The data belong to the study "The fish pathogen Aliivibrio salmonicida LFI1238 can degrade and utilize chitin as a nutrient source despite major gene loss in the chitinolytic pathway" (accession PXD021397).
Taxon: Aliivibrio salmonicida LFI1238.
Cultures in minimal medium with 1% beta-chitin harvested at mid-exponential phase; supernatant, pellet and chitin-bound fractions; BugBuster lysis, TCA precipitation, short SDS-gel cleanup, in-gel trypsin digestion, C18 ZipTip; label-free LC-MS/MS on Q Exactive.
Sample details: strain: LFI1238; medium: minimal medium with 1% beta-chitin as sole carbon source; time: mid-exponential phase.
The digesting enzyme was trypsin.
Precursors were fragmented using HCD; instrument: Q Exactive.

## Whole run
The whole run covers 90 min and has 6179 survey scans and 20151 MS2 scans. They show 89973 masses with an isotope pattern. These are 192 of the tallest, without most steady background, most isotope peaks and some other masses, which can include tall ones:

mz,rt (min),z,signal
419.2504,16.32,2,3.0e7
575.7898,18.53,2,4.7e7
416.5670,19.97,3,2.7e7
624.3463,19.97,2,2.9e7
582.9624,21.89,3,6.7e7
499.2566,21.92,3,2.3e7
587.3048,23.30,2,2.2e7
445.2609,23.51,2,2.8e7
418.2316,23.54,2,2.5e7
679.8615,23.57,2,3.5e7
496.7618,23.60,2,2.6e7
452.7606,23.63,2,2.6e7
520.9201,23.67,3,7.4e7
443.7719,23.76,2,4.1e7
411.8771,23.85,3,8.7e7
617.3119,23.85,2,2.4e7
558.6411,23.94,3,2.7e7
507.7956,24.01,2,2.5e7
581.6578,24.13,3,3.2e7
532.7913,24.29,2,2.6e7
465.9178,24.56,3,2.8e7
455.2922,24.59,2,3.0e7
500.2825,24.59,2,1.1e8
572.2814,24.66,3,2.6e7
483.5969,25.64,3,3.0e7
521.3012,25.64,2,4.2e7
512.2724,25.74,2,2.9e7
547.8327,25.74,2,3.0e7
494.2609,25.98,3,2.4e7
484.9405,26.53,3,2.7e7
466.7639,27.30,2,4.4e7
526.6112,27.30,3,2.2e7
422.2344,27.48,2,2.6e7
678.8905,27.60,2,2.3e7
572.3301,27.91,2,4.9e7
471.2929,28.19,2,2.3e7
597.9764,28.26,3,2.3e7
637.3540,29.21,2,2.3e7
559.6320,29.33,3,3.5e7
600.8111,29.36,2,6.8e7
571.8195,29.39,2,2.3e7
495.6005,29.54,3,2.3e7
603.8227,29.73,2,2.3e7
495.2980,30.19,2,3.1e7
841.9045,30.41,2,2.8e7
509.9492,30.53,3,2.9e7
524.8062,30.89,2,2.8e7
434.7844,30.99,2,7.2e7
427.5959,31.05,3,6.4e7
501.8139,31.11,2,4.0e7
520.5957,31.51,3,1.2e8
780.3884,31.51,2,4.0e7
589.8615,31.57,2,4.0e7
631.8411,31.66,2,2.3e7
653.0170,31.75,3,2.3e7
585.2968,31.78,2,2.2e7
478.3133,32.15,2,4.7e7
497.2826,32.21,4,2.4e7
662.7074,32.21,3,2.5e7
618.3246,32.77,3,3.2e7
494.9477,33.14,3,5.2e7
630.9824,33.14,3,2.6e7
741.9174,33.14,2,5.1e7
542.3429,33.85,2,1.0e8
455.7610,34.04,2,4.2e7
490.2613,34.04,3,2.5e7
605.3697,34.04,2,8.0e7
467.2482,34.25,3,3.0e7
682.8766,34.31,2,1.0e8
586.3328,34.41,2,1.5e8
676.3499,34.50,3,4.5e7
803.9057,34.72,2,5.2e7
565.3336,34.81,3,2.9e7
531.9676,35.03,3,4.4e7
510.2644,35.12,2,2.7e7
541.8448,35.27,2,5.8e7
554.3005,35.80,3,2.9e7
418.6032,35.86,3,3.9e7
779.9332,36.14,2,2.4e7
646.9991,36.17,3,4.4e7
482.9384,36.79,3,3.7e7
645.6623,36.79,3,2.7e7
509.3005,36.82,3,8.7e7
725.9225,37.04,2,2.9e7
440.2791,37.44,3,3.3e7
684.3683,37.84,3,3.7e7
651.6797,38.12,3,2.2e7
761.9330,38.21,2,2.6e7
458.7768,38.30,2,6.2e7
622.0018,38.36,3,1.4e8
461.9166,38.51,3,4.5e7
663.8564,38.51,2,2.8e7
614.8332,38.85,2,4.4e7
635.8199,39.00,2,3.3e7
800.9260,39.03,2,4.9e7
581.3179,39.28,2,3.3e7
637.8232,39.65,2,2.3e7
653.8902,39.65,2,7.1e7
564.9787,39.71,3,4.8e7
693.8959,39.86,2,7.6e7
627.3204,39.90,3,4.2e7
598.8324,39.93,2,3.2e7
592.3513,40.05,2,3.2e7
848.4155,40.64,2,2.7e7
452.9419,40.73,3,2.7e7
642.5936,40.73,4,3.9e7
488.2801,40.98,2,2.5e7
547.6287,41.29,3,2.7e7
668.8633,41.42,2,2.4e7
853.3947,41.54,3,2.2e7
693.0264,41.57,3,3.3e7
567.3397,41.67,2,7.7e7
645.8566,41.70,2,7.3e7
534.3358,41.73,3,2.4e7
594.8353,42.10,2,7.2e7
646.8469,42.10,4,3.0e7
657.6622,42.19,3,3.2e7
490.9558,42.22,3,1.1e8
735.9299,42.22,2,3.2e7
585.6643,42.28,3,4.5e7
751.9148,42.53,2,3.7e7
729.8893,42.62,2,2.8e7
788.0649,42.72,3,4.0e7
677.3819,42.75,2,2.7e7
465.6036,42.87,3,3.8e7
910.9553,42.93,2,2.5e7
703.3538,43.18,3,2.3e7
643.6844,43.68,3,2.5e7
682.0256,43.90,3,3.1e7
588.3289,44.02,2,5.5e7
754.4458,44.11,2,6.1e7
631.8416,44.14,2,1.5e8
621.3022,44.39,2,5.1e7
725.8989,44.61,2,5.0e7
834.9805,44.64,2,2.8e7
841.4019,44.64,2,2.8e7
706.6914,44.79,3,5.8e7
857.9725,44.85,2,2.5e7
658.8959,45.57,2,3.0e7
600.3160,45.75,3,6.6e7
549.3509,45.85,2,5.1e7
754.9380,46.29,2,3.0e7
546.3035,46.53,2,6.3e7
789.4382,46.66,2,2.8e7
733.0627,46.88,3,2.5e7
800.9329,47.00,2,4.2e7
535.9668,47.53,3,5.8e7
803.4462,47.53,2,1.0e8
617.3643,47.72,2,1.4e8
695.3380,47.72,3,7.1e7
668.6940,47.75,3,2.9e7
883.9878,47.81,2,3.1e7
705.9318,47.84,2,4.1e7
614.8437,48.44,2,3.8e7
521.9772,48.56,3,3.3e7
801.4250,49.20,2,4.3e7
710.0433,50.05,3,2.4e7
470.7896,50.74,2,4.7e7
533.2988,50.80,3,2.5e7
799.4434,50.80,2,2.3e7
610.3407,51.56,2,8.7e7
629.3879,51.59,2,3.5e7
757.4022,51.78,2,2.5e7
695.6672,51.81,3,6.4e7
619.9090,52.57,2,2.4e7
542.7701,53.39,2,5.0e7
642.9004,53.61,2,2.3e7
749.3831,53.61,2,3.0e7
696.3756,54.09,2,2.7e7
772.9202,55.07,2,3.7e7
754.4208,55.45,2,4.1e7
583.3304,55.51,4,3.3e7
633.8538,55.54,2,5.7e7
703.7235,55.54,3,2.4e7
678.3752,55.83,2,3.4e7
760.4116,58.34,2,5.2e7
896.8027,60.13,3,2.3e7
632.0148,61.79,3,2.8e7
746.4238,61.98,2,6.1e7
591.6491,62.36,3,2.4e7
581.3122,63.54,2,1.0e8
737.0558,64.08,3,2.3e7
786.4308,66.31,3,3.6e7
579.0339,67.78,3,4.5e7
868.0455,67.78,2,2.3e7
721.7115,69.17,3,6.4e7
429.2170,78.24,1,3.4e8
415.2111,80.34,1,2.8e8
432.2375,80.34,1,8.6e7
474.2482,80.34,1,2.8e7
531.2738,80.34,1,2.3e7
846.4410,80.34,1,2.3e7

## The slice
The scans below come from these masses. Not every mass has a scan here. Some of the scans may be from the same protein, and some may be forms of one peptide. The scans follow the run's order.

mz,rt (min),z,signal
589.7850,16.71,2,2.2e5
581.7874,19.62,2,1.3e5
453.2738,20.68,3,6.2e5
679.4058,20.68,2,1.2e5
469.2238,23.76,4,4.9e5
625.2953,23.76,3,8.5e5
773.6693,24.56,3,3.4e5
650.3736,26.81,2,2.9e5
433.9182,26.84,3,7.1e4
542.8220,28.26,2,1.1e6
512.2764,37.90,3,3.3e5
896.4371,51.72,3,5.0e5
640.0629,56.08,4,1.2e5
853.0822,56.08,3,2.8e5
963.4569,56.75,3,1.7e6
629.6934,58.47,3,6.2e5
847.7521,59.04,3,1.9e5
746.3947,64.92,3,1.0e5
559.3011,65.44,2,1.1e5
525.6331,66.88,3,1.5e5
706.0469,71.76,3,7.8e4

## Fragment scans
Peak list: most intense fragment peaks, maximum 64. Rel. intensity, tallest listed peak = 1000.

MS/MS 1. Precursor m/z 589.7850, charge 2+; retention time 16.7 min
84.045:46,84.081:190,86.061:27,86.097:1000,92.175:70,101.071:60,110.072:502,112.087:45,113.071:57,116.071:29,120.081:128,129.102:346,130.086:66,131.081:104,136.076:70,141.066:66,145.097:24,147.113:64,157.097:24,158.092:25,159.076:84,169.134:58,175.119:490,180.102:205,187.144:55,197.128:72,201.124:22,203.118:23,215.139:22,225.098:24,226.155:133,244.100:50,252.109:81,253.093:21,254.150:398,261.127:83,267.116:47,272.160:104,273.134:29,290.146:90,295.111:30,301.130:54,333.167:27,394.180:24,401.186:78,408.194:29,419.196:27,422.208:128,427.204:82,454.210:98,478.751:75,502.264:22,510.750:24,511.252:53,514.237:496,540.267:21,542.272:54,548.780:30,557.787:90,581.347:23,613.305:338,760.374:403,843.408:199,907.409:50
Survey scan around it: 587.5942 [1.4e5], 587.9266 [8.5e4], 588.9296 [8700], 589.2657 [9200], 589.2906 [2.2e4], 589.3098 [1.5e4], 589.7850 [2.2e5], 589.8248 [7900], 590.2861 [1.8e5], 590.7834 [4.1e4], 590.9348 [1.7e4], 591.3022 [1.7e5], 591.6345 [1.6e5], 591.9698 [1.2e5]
Top candidate: GTLM(+15.99)FVSHDR
Confidence in the match: near certain
Protein: Probable ATP-binding protein YbiT (VSAL_II0911, B6ESH6)
Annotated peaks: 86.097 [L/I immonium], 110.072 [H immonium], 112.087 [R-17 immonium], 120.081 [F immonium], 131.081 [a2], 141.066 [b2-18], 158.092 [y1-17], 159.076 [b2], 175.119 [y1], 187.144 [internal TL-28], 197.128 [internal TL-18], 215.139 [internal TL], 225.098 [internal SH], 253.093 [internal HD], 254.150 [b3-18], 261.127 [internal LM(+15.99)], 267.116 [internal M(+15.99)F-28], 272.160 [b3], 290.146 [y2], 295.111 [internal M(+15.99)F], 394.180 [internal M(+15.99)FV], 401.186 [b4-18], 408.194 [internal LM(+15.99)F], 419.196 [b4], 422.208 [y7-64(2+)], 427.204 [y3], 454.210 [y7(2+)], 478.751 [y8-64(2+)], 502.264 [b5-64], 510.750 [y8(2+)], 514.237 [y4], 557.787 [precursor-64(2+)], 613.305 [y5], 760.374 [y6], 843.408 [y7-64], 907.409 [y7]

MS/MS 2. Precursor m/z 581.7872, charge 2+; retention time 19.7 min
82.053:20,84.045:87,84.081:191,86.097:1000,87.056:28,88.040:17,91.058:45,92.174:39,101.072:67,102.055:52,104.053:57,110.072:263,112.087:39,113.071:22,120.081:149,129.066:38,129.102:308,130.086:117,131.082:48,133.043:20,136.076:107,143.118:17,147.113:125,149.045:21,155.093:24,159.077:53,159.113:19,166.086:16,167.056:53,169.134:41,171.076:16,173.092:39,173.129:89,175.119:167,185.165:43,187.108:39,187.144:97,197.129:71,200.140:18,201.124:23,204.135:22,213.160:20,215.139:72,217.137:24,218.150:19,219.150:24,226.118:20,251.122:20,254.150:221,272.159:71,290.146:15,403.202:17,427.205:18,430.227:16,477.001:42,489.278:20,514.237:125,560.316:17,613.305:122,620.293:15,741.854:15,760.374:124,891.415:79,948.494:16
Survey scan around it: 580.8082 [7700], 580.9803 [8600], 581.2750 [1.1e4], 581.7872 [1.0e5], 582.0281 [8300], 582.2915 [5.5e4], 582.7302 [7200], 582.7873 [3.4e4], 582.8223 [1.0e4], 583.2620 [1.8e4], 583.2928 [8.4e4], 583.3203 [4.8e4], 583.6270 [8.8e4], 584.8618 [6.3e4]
Relative to scan 1, this peptide measures about 16.00 Da lighter. Recurring here: that scan's b2, b3, y1, y2, y3, y4, y5 and y6. Shifted by that mass: that scan's b4 to 403.202, y7 to 891.415.
Top candidate: GTLMFVSHDR
Confidence in the match: near certain
Protein: Probable ATP-binding protein YbiT (VSAL_II0911, B6ESH6)
Annotated peaks: 86.097 [L/I immonium], 88.040 [D immonium], 104.053 [M immonium], 110.072 [H immonium], 112.087 [R-17 immonium], 120.081 [F immonium], 131.082 [a2], 159.077 [b2], 159.113 [internal VS-28], 175.119 [y1], 187.108 [internal VS], 187.144 [internal TL-28], 197.129 [internal TL-18], 215.139 [internal TL], 254.150 [b3-18], 272.159 [b3], 290.146 [y2], 403.202 [b4], 427.205 [y3], 514.237 [y4], 613.305 [y5], 760.374 [y6], 891.415 [y7]

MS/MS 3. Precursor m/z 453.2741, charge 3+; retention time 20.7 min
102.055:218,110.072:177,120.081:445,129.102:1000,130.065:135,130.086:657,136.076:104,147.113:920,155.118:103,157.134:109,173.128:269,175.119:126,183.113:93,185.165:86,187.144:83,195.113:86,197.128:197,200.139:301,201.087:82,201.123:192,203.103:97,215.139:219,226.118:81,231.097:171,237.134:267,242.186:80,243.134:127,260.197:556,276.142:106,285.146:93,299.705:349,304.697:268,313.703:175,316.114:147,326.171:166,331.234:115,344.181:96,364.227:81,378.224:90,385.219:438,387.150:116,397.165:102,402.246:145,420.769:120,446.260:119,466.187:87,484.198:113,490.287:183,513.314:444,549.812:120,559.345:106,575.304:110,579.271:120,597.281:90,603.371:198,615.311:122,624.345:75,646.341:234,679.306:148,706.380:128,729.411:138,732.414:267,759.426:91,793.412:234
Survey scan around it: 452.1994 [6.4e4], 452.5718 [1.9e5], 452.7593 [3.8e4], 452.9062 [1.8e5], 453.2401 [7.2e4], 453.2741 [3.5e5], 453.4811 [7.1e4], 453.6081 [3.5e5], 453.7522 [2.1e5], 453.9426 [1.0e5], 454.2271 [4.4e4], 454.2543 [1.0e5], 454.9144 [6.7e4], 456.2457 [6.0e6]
Top candidate: RLDKIELTEIK
Confidence in the match: near certain
Protein: Probable ATP-binding protein YbiT (VSAL_II0911, B6ESH6)
Annotated peaks: 102.055 [E immonium], 129.102 [y1-18], 130.086 [y1-17], 147.113 [y1], 237.134 [y4-17(2+)], 242.186 [y2-18], 260.197 [y2], 304.697 [b5-18(2+)], 313.703 [b5(2+)], 326.171 [internal ELT-18], 344.181 [internal ELT], 378.224 [b6(2+)], 385.219 [b3], 490.287 [y4], 513.314 [b4], 549.812 [b9(2+)], 603.371 [y5], 732.414 [y6]
Further peaks fit a co-eluting peptide: VHC(+57.02)SILAEDAIK [z=3] - 331.234 [y3], 397.165 [b3], 446.260 [y4], 484.198 [b4], 575.304 [y5], 597.281 [b5], 646.341 [y6], 759.426 [y7]

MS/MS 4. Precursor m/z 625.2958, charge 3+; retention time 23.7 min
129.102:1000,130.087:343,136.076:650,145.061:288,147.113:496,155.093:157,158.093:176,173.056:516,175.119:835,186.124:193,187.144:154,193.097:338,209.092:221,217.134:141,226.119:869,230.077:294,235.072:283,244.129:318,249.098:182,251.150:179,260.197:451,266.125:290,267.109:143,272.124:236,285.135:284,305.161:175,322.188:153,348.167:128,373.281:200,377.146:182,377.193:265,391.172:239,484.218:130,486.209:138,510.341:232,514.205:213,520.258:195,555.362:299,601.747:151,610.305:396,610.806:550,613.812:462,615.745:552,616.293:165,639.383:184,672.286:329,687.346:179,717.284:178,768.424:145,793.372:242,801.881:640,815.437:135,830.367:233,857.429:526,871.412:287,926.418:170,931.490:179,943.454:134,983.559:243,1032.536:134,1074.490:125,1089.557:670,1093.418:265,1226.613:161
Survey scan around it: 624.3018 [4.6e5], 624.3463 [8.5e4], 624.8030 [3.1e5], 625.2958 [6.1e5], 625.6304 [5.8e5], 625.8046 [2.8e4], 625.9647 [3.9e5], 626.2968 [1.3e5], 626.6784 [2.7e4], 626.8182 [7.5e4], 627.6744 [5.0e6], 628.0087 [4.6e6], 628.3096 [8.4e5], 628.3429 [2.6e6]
Top candidate: DGVNDFHGTYEEHLIK
Confidence in the match: near certain
Protein: Probable ATP-binding protein YbiT (VSAL_II0911, B6ESH6)
Annotated peaks: 129.102 [y1-18], 130.087 [y1-17], 136.076 [Y immonium], 145.061 [a2], 147.113 [y1], 173.056 [b2], 187.144 [y3(2+)], 244.129 [a3], 260.197 [y2], 272.124 [b3], 373.281 [y3], 377.146 [internal NDF], 510.341 [y4], 514.205 [internal NDFH], 613.812 [y10(2+)], 639.383 [y5], 687.346 [y11(2+)], 768.424 [y6], 793.372 [y13-17(2+)], 801.881 [y13(2+)], 871.412 [y15-17(2+)], 931.490 [y7], 1032.536 [y8], 1089.557 [y9], 1226.613 [y10]

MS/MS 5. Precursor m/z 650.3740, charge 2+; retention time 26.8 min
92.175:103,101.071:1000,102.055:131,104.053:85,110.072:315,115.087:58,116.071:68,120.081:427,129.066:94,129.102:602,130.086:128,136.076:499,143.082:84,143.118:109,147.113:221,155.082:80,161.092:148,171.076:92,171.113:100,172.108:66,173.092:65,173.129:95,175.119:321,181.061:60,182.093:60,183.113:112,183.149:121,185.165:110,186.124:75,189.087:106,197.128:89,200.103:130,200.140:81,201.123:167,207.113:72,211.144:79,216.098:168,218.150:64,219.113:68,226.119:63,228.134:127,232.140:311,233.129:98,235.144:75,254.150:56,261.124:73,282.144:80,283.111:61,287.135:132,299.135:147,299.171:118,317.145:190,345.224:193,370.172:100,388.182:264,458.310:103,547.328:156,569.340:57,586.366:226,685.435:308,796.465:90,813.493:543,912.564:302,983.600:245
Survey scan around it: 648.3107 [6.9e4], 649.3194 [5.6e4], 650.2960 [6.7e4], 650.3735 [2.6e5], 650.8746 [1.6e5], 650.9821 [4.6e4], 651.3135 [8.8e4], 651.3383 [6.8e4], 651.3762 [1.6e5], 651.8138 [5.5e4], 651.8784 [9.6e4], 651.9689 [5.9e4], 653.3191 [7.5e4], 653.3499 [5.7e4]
Top candidate: TSQAVQVQILGR
Confidence in the match: near certain
Protein: Cell division protein ZapA (VSAL_I2540, B6EKP4)
Annotated peaks: 101.071 [Q immonium], 161.092 [a2], 171.076 [b2-18], 175.119 [y1], 189.087 [b2], 232.140 [y2], 287.135 [internal SQA], 299.135 [b3-18], 299.171 [internal QAV], 317.145 [b3], 345.224 [y3], 370.172 [b4-18], 388.182 [b4], 458.310 [y4], 569.340 [y5-17], 586.366 [y5], 685.435 [y6], 796.465 [y7-17], 813.493 [y7], 912.564 [y8], 983.600 [y9]

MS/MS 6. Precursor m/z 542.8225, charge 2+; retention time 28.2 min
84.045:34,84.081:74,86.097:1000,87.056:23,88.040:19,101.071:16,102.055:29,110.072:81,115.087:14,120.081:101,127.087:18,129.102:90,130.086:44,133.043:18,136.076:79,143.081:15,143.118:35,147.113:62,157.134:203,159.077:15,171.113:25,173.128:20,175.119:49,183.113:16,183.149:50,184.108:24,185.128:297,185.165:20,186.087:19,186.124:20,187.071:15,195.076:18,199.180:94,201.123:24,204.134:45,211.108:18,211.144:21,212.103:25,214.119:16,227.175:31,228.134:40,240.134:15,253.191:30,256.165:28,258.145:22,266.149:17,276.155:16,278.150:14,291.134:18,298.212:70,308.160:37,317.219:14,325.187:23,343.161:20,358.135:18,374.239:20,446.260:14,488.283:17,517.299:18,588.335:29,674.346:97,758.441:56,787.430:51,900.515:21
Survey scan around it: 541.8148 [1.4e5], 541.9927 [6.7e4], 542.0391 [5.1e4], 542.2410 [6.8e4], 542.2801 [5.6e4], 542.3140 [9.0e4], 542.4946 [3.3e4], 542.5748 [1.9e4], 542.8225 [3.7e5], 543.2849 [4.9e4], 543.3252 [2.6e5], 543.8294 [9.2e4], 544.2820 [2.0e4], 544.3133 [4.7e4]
Top candidate: IAIIGENGIGK
Confidence in the match: near certain
Protein: Probable ATP-binding protein YbiT (VSAL_II0911, B6ESH6)
Annotated peaks: 84.045 [E-18 immonium], 84.081 [K-17 immonium], 86.097 [L/I immonium], 87.056 [N immonium], 102.055 [E immonium], 129.102 [y1-18], 130.086 [y1-17], 143.118 [internal IG-28], 147.113 [y1], 157.134 [a2], 159.077 [internal GE-28], 171.113 [internal IG], 185.128 [b2], 186.124 [y2-18], 187.071 [internal GE], 199.180 [internal II-28], 204.134 [y2], 227.175 [internal II], 228.134 [internal GIG], 298.212 [b3], 317.219 [y3], 358.135 [internal GENG], 374.239 [y4], 488.283 [y5], 674.346 [y7], 787.430 [y8], 900.515 [y9]

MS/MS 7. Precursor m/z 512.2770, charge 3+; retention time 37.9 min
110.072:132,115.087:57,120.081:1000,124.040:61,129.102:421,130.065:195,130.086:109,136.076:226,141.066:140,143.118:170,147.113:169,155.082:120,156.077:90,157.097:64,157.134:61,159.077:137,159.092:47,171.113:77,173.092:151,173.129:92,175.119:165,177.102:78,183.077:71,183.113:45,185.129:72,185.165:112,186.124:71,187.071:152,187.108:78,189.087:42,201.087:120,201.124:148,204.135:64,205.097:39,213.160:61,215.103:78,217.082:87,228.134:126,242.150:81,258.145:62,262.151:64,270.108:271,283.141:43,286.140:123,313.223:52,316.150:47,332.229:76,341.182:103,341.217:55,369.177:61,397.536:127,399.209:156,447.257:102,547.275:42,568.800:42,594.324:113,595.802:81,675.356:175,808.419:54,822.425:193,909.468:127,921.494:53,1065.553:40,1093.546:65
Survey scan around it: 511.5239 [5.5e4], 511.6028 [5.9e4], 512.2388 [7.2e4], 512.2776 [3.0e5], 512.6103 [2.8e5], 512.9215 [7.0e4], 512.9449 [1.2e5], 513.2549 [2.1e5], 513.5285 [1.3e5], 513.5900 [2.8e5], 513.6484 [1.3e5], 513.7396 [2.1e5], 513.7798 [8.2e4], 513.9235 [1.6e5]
Top candidate: ALDVVGASTVKDTMK
Confidence in the match: very likely
Protein: Zinc-binding dehydrogenase (VSAL_II0155, B6EQD7)
Annotated peaks: 129.102 [y1-18], 130.086 [y1-17], 147.113 [y1], 157.134 [a2], 185.129 [b2], 568.800 [y11(2+)], 822.425 [y7], 909.468 [y8]
Further peaks fit a co-eluting peptide: EAFPGDVFYLHSR [z=3] - 175.119 [y1], 201.087 [b2], 262.151 [y2], 399.209 [y3], 675.356 [y5], 921.494 [y7], 1093.546 [y9]

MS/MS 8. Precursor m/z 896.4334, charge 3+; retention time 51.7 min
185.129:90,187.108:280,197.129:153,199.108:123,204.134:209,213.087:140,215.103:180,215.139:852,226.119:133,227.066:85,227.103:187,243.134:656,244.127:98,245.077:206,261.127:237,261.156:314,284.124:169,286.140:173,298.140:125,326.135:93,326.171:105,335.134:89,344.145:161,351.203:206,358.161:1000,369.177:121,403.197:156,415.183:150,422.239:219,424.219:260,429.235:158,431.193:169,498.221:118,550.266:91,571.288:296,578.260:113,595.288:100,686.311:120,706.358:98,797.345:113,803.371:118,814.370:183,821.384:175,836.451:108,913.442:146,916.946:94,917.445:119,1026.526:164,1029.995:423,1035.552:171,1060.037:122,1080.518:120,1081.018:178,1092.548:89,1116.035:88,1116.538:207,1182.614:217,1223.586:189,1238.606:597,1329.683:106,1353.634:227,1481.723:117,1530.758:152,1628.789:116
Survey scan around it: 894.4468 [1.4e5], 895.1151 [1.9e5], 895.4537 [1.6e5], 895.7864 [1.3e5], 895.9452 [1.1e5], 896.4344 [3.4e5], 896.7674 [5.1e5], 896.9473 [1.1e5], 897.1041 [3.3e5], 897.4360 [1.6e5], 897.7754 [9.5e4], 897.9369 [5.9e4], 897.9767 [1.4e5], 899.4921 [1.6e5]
Top candidate: IEDVATPEGFFKDPDLVQDFYNK
Confidence in the match: near certain
Protein: NAD-dependent protein deacylase (npdA, B6ELV2)
Annotated peaks: 187.108 [internal DV-28], 199.108 [internal TP], 213.087 [internal DP], 215.103 [internal DV], 215.139 [a2], 227.066 [internal ED-18], 227.103 [internal PE], 243.134 [b2], 244.127 [y2-17], 245.077 [internal ED], 261.156 [y2], 284.124 [internal PEG], 286.140 [internal DVA], 326.135 [internal EDV-18], 326.171 [internal PDL], 344.145 [internal EDV], 358.161 [b3], 415.183 [internal EDVA], 424.219 [y3], 431.193 [internal PEGF], 571.288 [y4], 578.260 [internal PEGFF], 686.311 [y5], 706.358 [internal PEGFFK], 797.345 [y6-17], 814.370 [y6], 913.442 [y7], 916.946 [y15(2+)], 917.445 [y15(2+) M+1], 1026.526 [y8], 1029.995 [y17(2+)], 1080.518 [y18(2+)], 1081.018 [y18(2+) M+1], 1116.035 [y19(2+)], 1116.538 [y19(2+) M+1], 1238.606 [y10], 1353.634 [y11], 1481.723 [y12], 1628.789 [y13]
Further peaks fit a co-eluting peptide: LM(+15.99)SNFFAQTEALAFGK [z=2] - 204.134 [y2], 261.127 [b2], 351.203 [y3], 422.239 [y4], 836.451 [y8], 1035.552 [y10], 1182.614 [y11], 1329.683 [y12], 1530.758 [y14]

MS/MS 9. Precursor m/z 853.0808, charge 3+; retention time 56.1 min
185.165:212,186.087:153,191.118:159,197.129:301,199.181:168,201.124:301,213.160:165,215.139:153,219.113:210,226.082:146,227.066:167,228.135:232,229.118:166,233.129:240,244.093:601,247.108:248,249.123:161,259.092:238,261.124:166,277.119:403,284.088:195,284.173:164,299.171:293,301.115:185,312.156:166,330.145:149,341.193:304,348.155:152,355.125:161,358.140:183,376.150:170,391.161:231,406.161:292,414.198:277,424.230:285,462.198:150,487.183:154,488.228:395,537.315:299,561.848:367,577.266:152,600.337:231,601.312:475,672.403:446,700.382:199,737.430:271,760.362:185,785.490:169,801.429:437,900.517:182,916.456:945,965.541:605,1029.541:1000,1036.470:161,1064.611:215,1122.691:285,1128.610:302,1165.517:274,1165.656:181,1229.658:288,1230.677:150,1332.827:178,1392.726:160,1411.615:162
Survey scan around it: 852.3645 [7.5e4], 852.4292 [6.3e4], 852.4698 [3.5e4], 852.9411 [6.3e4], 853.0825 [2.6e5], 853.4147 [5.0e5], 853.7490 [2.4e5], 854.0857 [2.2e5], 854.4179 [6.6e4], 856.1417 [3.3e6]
Top candidate: LGQDQFAFEEYTVIDTVIM(+15.99)GHK
Confidence in the match: near certain
Protein: Probable ATP-binding protein YbiT (VSAL_II0911, B6ESH6)
Annotated peaks: 284.173 [y2], 299.171 [b3], 301.115 [internal GQD], 330.145 [internal AFE-18], 341.193 [y3], 348.155 [internal AFE], 391.161 [internal DQF], 406.161 [internal FEE], 414.198 [b4], 424.230 [y4-64], 462.198 [internal DQFA], 488.228 [y4], 537.315 [y5-64], 601.312 [y5], 700.382 [y6], 737.430 [y7-64], 760.362 [b7], 801.429 [y7], 916.456 [y8], 965.541 [y9-64], 1029.541 [y9], 1036.470 [b9], 1064.611 [y10-64], 1128.610 [y10], 1165.517 [b10], 1165.656 [y11-64], 1229.658 [y11], 1392.726 [y12], 1411.615 [b12-18]

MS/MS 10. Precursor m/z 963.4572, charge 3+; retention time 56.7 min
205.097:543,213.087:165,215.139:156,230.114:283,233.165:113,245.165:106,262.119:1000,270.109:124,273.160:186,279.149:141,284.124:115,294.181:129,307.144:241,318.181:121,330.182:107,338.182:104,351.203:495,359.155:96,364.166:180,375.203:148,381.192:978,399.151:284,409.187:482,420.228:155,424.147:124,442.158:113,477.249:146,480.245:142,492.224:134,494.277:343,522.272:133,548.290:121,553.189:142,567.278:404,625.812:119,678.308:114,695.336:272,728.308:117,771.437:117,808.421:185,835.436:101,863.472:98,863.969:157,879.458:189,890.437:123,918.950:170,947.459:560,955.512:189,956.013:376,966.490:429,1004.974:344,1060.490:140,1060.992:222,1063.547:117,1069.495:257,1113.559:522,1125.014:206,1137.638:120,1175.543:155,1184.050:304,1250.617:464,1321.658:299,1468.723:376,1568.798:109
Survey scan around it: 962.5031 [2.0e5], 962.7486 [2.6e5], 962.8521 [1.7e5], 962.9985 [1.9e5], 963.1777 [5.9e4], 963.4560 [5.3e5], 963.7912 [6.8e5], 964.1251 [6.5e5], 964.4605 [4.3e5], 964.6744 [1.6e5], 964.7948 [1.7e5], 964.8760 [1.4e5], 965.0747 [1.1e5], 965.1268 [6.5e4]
Top candidate: unknown

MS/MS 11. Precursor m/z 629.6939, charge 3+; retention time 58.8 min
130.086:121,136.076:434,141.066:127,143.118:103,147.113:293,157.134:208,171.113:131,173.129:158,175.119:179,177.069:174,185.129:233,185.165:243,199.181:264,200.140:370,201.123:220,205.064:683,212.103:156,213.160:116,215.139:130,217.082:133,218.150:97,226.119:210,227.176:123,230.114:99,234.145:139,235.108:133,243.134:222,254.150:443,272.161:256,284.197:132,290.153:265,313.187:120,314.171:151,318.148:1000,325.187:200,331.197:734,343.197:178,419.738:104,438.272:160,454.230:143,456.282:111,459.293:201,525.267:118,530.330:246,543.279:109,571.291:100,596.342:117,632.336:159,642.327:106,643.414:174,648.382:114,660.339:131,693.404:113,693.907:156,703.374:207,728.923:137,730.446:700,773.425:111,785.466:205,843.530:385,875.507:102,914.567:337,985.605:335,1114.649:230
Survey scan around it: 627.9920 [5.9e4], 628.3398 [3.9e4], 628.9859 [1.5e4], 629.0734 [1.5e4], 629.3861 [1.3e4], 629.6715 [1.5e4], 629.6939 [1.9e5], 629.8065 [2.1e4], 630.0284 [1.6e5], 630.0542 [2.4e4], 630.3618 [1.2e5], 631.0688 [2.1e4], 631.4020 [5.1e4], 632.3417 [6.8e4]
Top candidate: M(+15.99)GLLASALEAAISLAKPSK
Confidence in the match: near certain
Protein: Cell division protein ZapA (VSAL_I2540, B6EKP4)
Annotated peaks: 130.086 [y1-17], 141.066 [b2-64], 143.118 [internal GL-28], 147.113 [y1], 157.134 [internal LA-28], 171.113 [internal GL], 173.129 [internal IS-28], 177.069 [a2], 185.129 [internal LA], 199.181 [internal LL-28], 200.140 [internal AK], 201.123 [internal IS], 205.064 [b2], 212.103 [internal ASA-18], 215.139 [internal LE-28], 227.176 [internal LL], 230.114 [internal ASA], 234.145 [y2], 243.134 [internal LE], 254.150 [b3-64], 272.161 [internal LAS], 284.197 [internal GLL], 290.153 [a3], 313.187 [y3-18], 314.171 [y3-17], 318.148 [b3], 331.197 [y3], 343.197 [internal LASA], 438.272 [b5-64], 459.293 [y4], 530.330 [y5], 571.291 [b6-18], 596.342 [b7-64], 642.327 [b7-18], 643.414 [y6], 660.339 [b7], 693.404 [y14(2+)], 693.907 [y14(2+) M+1], 728.923 [y15(2+)], 730.446 [y7], 773.425 [b8], 785.466 [y16(2+)], 843.530 [y8], 914.567 [y9], 985.605 [y10], 1114.649 [y11]

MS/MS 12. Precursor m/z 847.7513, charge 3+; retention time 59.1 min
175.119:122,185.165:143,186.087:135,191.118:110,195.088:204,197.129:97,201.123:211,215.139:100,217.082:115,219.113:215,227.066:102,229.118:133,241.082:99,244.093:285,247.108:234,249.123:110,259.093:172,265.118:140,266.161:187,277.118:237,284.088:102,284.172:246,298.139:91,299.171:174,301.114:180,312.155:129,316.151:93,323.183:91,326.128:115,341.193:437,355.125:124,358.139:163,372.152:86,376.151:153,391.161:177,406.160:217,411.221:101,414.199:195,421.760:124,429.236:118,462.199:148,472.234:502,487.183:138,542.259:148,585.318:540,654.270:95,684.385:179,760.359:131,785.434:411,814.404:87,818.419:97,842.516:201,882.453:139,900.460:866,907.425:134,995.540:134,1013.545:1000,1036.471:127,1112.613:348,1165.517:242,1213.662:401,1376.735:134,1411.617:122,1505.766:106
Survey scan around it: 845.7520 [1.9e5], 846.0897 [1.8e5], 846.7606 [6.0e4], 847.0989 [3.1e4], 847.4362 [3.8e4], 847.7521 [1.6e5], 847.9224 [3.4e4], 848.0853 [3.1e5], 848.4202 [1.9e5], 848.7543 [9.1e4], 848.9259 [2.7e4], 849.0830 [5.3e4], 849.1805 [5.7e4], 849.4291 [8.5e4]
Against scan 9, this peptide measures about 15.99 Da lighter. The peaks in common include that scan's b3, b4, b7, b9, b10, y2 and y3. Shifted by that mass: that scan's y4 to 472.234, y5 to 585.318, y6 to 684.385, y7 to 785.434, y8 to 900.460.
Top candidate: LGQDQFAFEEYTVIDTVIMGHK
Confidence in the match: near certain
Protein: Probable ATP-binding protein YbiT (VSAL_II0911, B6ESH6)
Annotated peaks: 186.087 [internal GQ], 191.118 [internal FA-28], 195.088 [internal GH], 201.123 [internal TV], 217.082 [internal DT], 219.113 [internal FA], 229.118 [internal ID], 241.082 [internal EE-18], 244.093 [internal QD], 247.108 [internal YT-18], 249.123 [internal FE-28], 259.093 [internal EE], 265.118 [internal YT], 266.161 [y2-18], 277.118 [internal FE], 284.172 [y2], 298.139 [internal DTV-18], 299.171 [b3], 301.114 [internal GQD], 316.151 [internal DTV], 323.183 [y3-18], 326.128 [internal MGH], 341.193 [y3], 372.152 [internal QDQ], 391.161 [internal DQF], 406.160 [internal FEE], 414.199 [b4], 429.236 [internal TVID], 462.199 [internal DQFA], 472.234 [y4], 542.259 [b5], 585.318 [y5], 684.385 [y6], 760.359 [b7], 785.434 [y7], 882.453 [y8-18], 900.460 [y8], 907.425 [b8], 995.540 [y9-18], 1013.545 [y9], 1036.471 [b9], 1112.613 [y10], 1165.517 [b10], 1213.662 [y11], 1376.735 [y12], 1411.617 [b12-18], 1505.766 [y13]

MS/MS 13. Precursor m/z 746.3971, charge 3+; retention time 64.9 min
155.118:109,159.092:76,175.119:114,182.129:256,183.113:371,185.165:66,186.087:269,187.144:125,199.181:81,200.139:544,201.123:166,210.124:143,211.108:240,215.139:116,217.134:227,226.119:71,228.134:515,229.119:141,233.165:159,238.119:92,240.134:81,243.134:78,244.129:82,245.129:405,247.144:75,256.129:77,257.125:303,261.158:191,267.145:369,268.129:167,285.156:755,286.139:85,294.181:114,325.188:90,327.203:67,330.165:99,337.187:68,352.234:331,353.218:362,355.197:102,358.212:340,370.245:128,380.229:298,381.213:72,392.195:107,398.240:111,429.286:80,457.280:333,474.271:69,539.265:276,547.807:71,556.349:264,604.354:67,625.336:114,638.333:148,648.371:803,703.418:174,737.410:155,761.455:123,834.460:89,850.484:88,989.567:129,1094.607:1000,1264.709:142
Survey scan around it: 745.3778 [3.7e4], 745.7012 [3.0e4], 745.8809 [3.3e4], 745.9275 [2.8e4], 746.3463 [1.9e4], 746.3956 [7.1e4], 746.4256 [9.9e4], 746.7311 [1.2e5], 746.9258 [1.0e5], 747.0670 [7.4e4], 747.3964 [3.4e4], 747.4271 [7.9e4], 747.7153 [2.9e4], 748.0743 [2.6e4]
Top candidate: ANALSFSEDVTLDLIPGTVFK
Confidence in the match: very likely
Protein: Flp pilus assembly protein (rcpC, B6EQZ2)
Annotated peaks: 186.087 [b2], 257.125 [b3], 294.181 [y2], 648.371 [y6], 761.455 [y7], 989.567 [y9]

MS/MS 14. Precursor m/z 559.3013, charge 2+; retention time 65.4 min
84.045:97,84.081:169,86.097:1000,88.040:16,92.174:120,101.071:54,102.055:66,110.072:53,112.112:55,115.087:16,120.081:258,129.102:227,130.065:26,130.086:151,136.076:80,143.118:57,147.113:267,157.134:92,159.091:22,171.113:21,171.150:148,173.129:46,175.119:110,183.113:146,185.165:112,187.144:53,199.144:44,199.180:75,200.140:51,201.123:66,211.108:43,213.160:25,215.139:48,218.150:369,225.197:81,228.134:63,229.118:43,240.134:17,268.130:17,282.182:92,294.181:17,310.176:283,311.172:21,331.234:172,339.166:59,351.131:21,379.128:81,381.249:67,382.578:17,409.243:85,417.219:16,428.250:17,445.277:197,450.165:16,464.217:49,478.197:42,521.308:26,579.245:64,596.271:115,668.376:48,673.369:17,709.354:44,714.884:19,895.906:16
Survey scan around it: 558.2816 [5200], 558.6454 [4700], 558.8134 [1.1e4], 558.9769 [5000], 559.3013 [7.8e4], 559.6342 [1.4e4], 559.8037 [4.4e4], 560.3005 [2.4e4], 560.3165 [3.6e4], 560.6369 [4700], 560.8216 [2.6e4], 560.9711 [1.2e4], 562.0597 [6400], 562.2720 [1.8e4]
Top candidate: no reliable match

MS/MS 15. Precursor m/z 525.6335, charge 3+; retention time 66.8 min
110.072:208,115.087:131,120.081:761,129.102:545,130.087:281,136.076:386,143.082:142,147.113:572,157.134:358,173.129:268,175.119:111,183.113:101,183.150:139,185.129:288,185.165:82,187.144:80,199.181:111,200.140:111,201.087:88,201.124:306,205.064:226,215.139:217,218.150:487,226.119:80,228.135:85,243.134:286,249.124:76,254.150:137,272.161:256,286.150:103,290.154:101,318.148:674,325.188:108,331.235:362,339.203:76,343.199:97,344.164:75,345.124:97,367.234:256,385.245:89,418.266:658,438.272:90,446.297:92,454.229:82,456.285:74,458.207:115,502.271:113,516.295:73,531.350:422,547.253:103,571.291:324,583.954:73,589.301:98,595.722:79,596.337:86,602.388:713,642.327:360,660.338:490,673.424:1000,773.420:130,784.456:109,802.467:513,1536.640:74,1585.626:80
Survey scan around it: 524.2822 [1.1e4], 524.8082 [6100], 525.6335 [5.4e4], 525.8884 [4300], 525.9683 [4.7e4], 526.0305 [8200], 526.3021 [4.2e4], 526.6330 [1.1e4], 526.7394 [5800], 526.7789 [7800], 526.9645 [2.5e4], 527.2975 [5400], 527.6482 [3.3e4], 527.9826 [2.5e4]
Relative to scan 11, this peptide measures about 312.18 Da lighter. The peaks in common include scan 11's b2, b3, b7, b8 and y1. Moved by the same mass: that scan's y5 to 218.150 (y2 here), y6 to 331.235 (y3 here), y7 to 418.266 (y4 here), y8 to 531.350 (y5 here), y9 to 602.388 (y6 here).
Top candidate: M(+15.99)GLLASALEAAISLAK
Confidence in the match: near certain
Protein: Cell division protein ZapA (VSAL_I2540, B6EKP4)
Annotated peaks: 115.087 [internal AA-28], 129.102 [y1-18], 130.087 [y1-17], 143.082 [internal AA], 147.113 [y1], 157.134 [internal LA-28], 185.129 [internal LA], 200.140 [y2-18], 201.087 [internal EA], 201.124 [y2-17], 205.064 [b2], 215.139 [internal LE-28], 218.150 [y2], 243.134 [internal LE], 254.150 [b3-64], 272.161 [internal LAS], 290.154 [a3], 318.148 [b3], 331.235 [y3], 343.199 [internal LASA], 367.234 [b4-64], 385.245 [internal LLAS], 418.266 [y4], 438.272 [b5-64], 502.271 [b5], 531.350 [y5], 571.291 [b6-18], 589.301 [b6], 596.337 [b7-64], 602.388 [y6], 642.327 [b7-18], 660.338 [b7], 673.424 [y7], 773.420 [b8], 784.456 [y8-18], 802.467 [y8]

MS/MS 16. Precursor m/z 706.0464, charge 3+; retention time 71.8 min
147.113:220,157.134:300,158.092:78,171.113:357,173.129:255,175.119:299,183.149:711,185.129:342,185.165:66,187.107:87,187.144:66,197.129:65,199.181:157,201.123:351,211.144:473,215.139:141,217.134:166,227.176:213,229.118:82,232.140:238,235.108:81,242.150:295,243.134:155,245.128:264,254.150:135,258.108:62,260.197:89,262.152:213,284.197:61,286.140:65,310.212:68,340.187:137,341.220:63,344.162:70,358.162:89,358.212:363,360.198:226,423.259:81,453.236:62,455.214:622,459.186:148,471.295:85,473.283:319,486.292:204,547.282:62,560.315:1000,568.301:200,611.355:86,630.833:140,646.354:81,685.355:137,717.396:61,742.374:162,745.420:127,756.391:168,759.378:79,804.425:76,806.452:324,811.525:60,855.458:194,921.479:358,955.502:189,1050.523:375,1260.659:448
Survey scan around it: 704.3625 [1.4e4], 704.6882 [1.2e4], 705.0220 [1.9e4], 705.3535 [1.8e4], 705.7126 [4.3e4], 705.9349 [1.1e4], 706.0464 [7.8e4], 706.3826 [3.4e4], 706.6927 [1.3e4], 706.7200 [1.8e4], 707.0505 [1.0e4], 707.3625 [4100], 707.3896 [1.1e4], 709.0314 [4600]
Top candidate: unknown

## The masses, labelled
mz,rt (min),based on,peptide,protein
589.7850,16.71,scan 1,GTLM(+15.99)FVSHDR,Probable ATP-binding protein YbiT (B6ESH6)
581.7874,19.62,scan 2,GTLMFVSHDR,Probable ATP-binding protein YbiT (B6ESH6)
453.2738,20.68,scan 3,RLDKIELTEIK,Probable ATP-binding protein YbiT (B6ESH6)
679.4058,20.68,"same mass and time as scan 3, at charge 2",RLDKIELTEIK,Probable ATP-binding protein YbiT (B6ESH6)
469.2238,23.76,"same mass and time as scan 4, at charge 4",DGVNDFHGTYEEHLIK,Probable ATP-binding protein YbiT (B6ESH6)
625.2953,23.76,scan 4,DGVNDFHGTYEEHLIK,Probable ATP-binding protein YbiT (B6ESH6)
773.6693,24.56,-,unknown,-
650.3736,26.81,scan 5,TSQAVQVQILGR,Cell division protein ZapA (B6EKP4)
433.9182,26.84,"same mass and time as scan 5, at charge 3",TSQAVQVQILGR,Cell division protein ZapA (B6EKP4)
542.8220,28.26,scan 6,IAIIGENGIGK,Probable ATP-binding protein YbiT (B6ESH6)
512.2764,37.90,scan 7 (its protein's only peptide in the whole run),ALDVVGASTVKDTMK,Zinc-binding dehydrogenase (B6EQD7) (rests on one peptide)
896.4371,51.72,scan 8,IEDVATPEGFFKDPDLVQDFYNK,npdA
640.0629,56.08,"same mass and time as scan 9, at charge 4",LGQDQFAFEEYTVIDTVIM(+15.99)GHK,Probable ATP-binding protein YbiT (B6ESH6)
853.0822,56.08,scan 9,LGQDQFAFEEYTVIDTVIM(+15.99)GHK,Probable ATP-binding protein YbiT (B6ESH6)
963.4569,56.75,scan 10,unknown,-
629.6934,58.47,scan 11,M(+15.99)GLLASALEAAISLAKPSK,Cell division protein ZapA (B6EKP4)
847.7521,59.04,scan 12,LGQDQFAFEEYTVIDTVIMGHK,Probable ATP-binding protein YbiT (B6ESH6)
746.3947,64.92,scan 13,ANALSFSEDVTLDLIPGTVFK,rcpC
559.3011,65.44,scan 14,unknown,-
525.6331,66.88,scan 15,M(+15.99)GLLASALEAAISLAK,Cell division protein ZapA (B6EKP4)
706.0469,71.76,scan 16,unknown,-

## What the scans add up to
- Scans 1, 2, 3, 4, 6, 9 and 12: 5 peptides of Probable ATP-binding protein YbiT (VSAL_II0911, B6ESH6). These scans cover residues 61-82, 280-290, 340-350, 478-487 and 503-518 of its 523 residues.
- Scans 5, 11 and 15: 3 peptides of Cell division protein ZapA (VSAL_I2540, B6EKP4). These scans cover residues 7-18 and 88-106 of its 113 residues.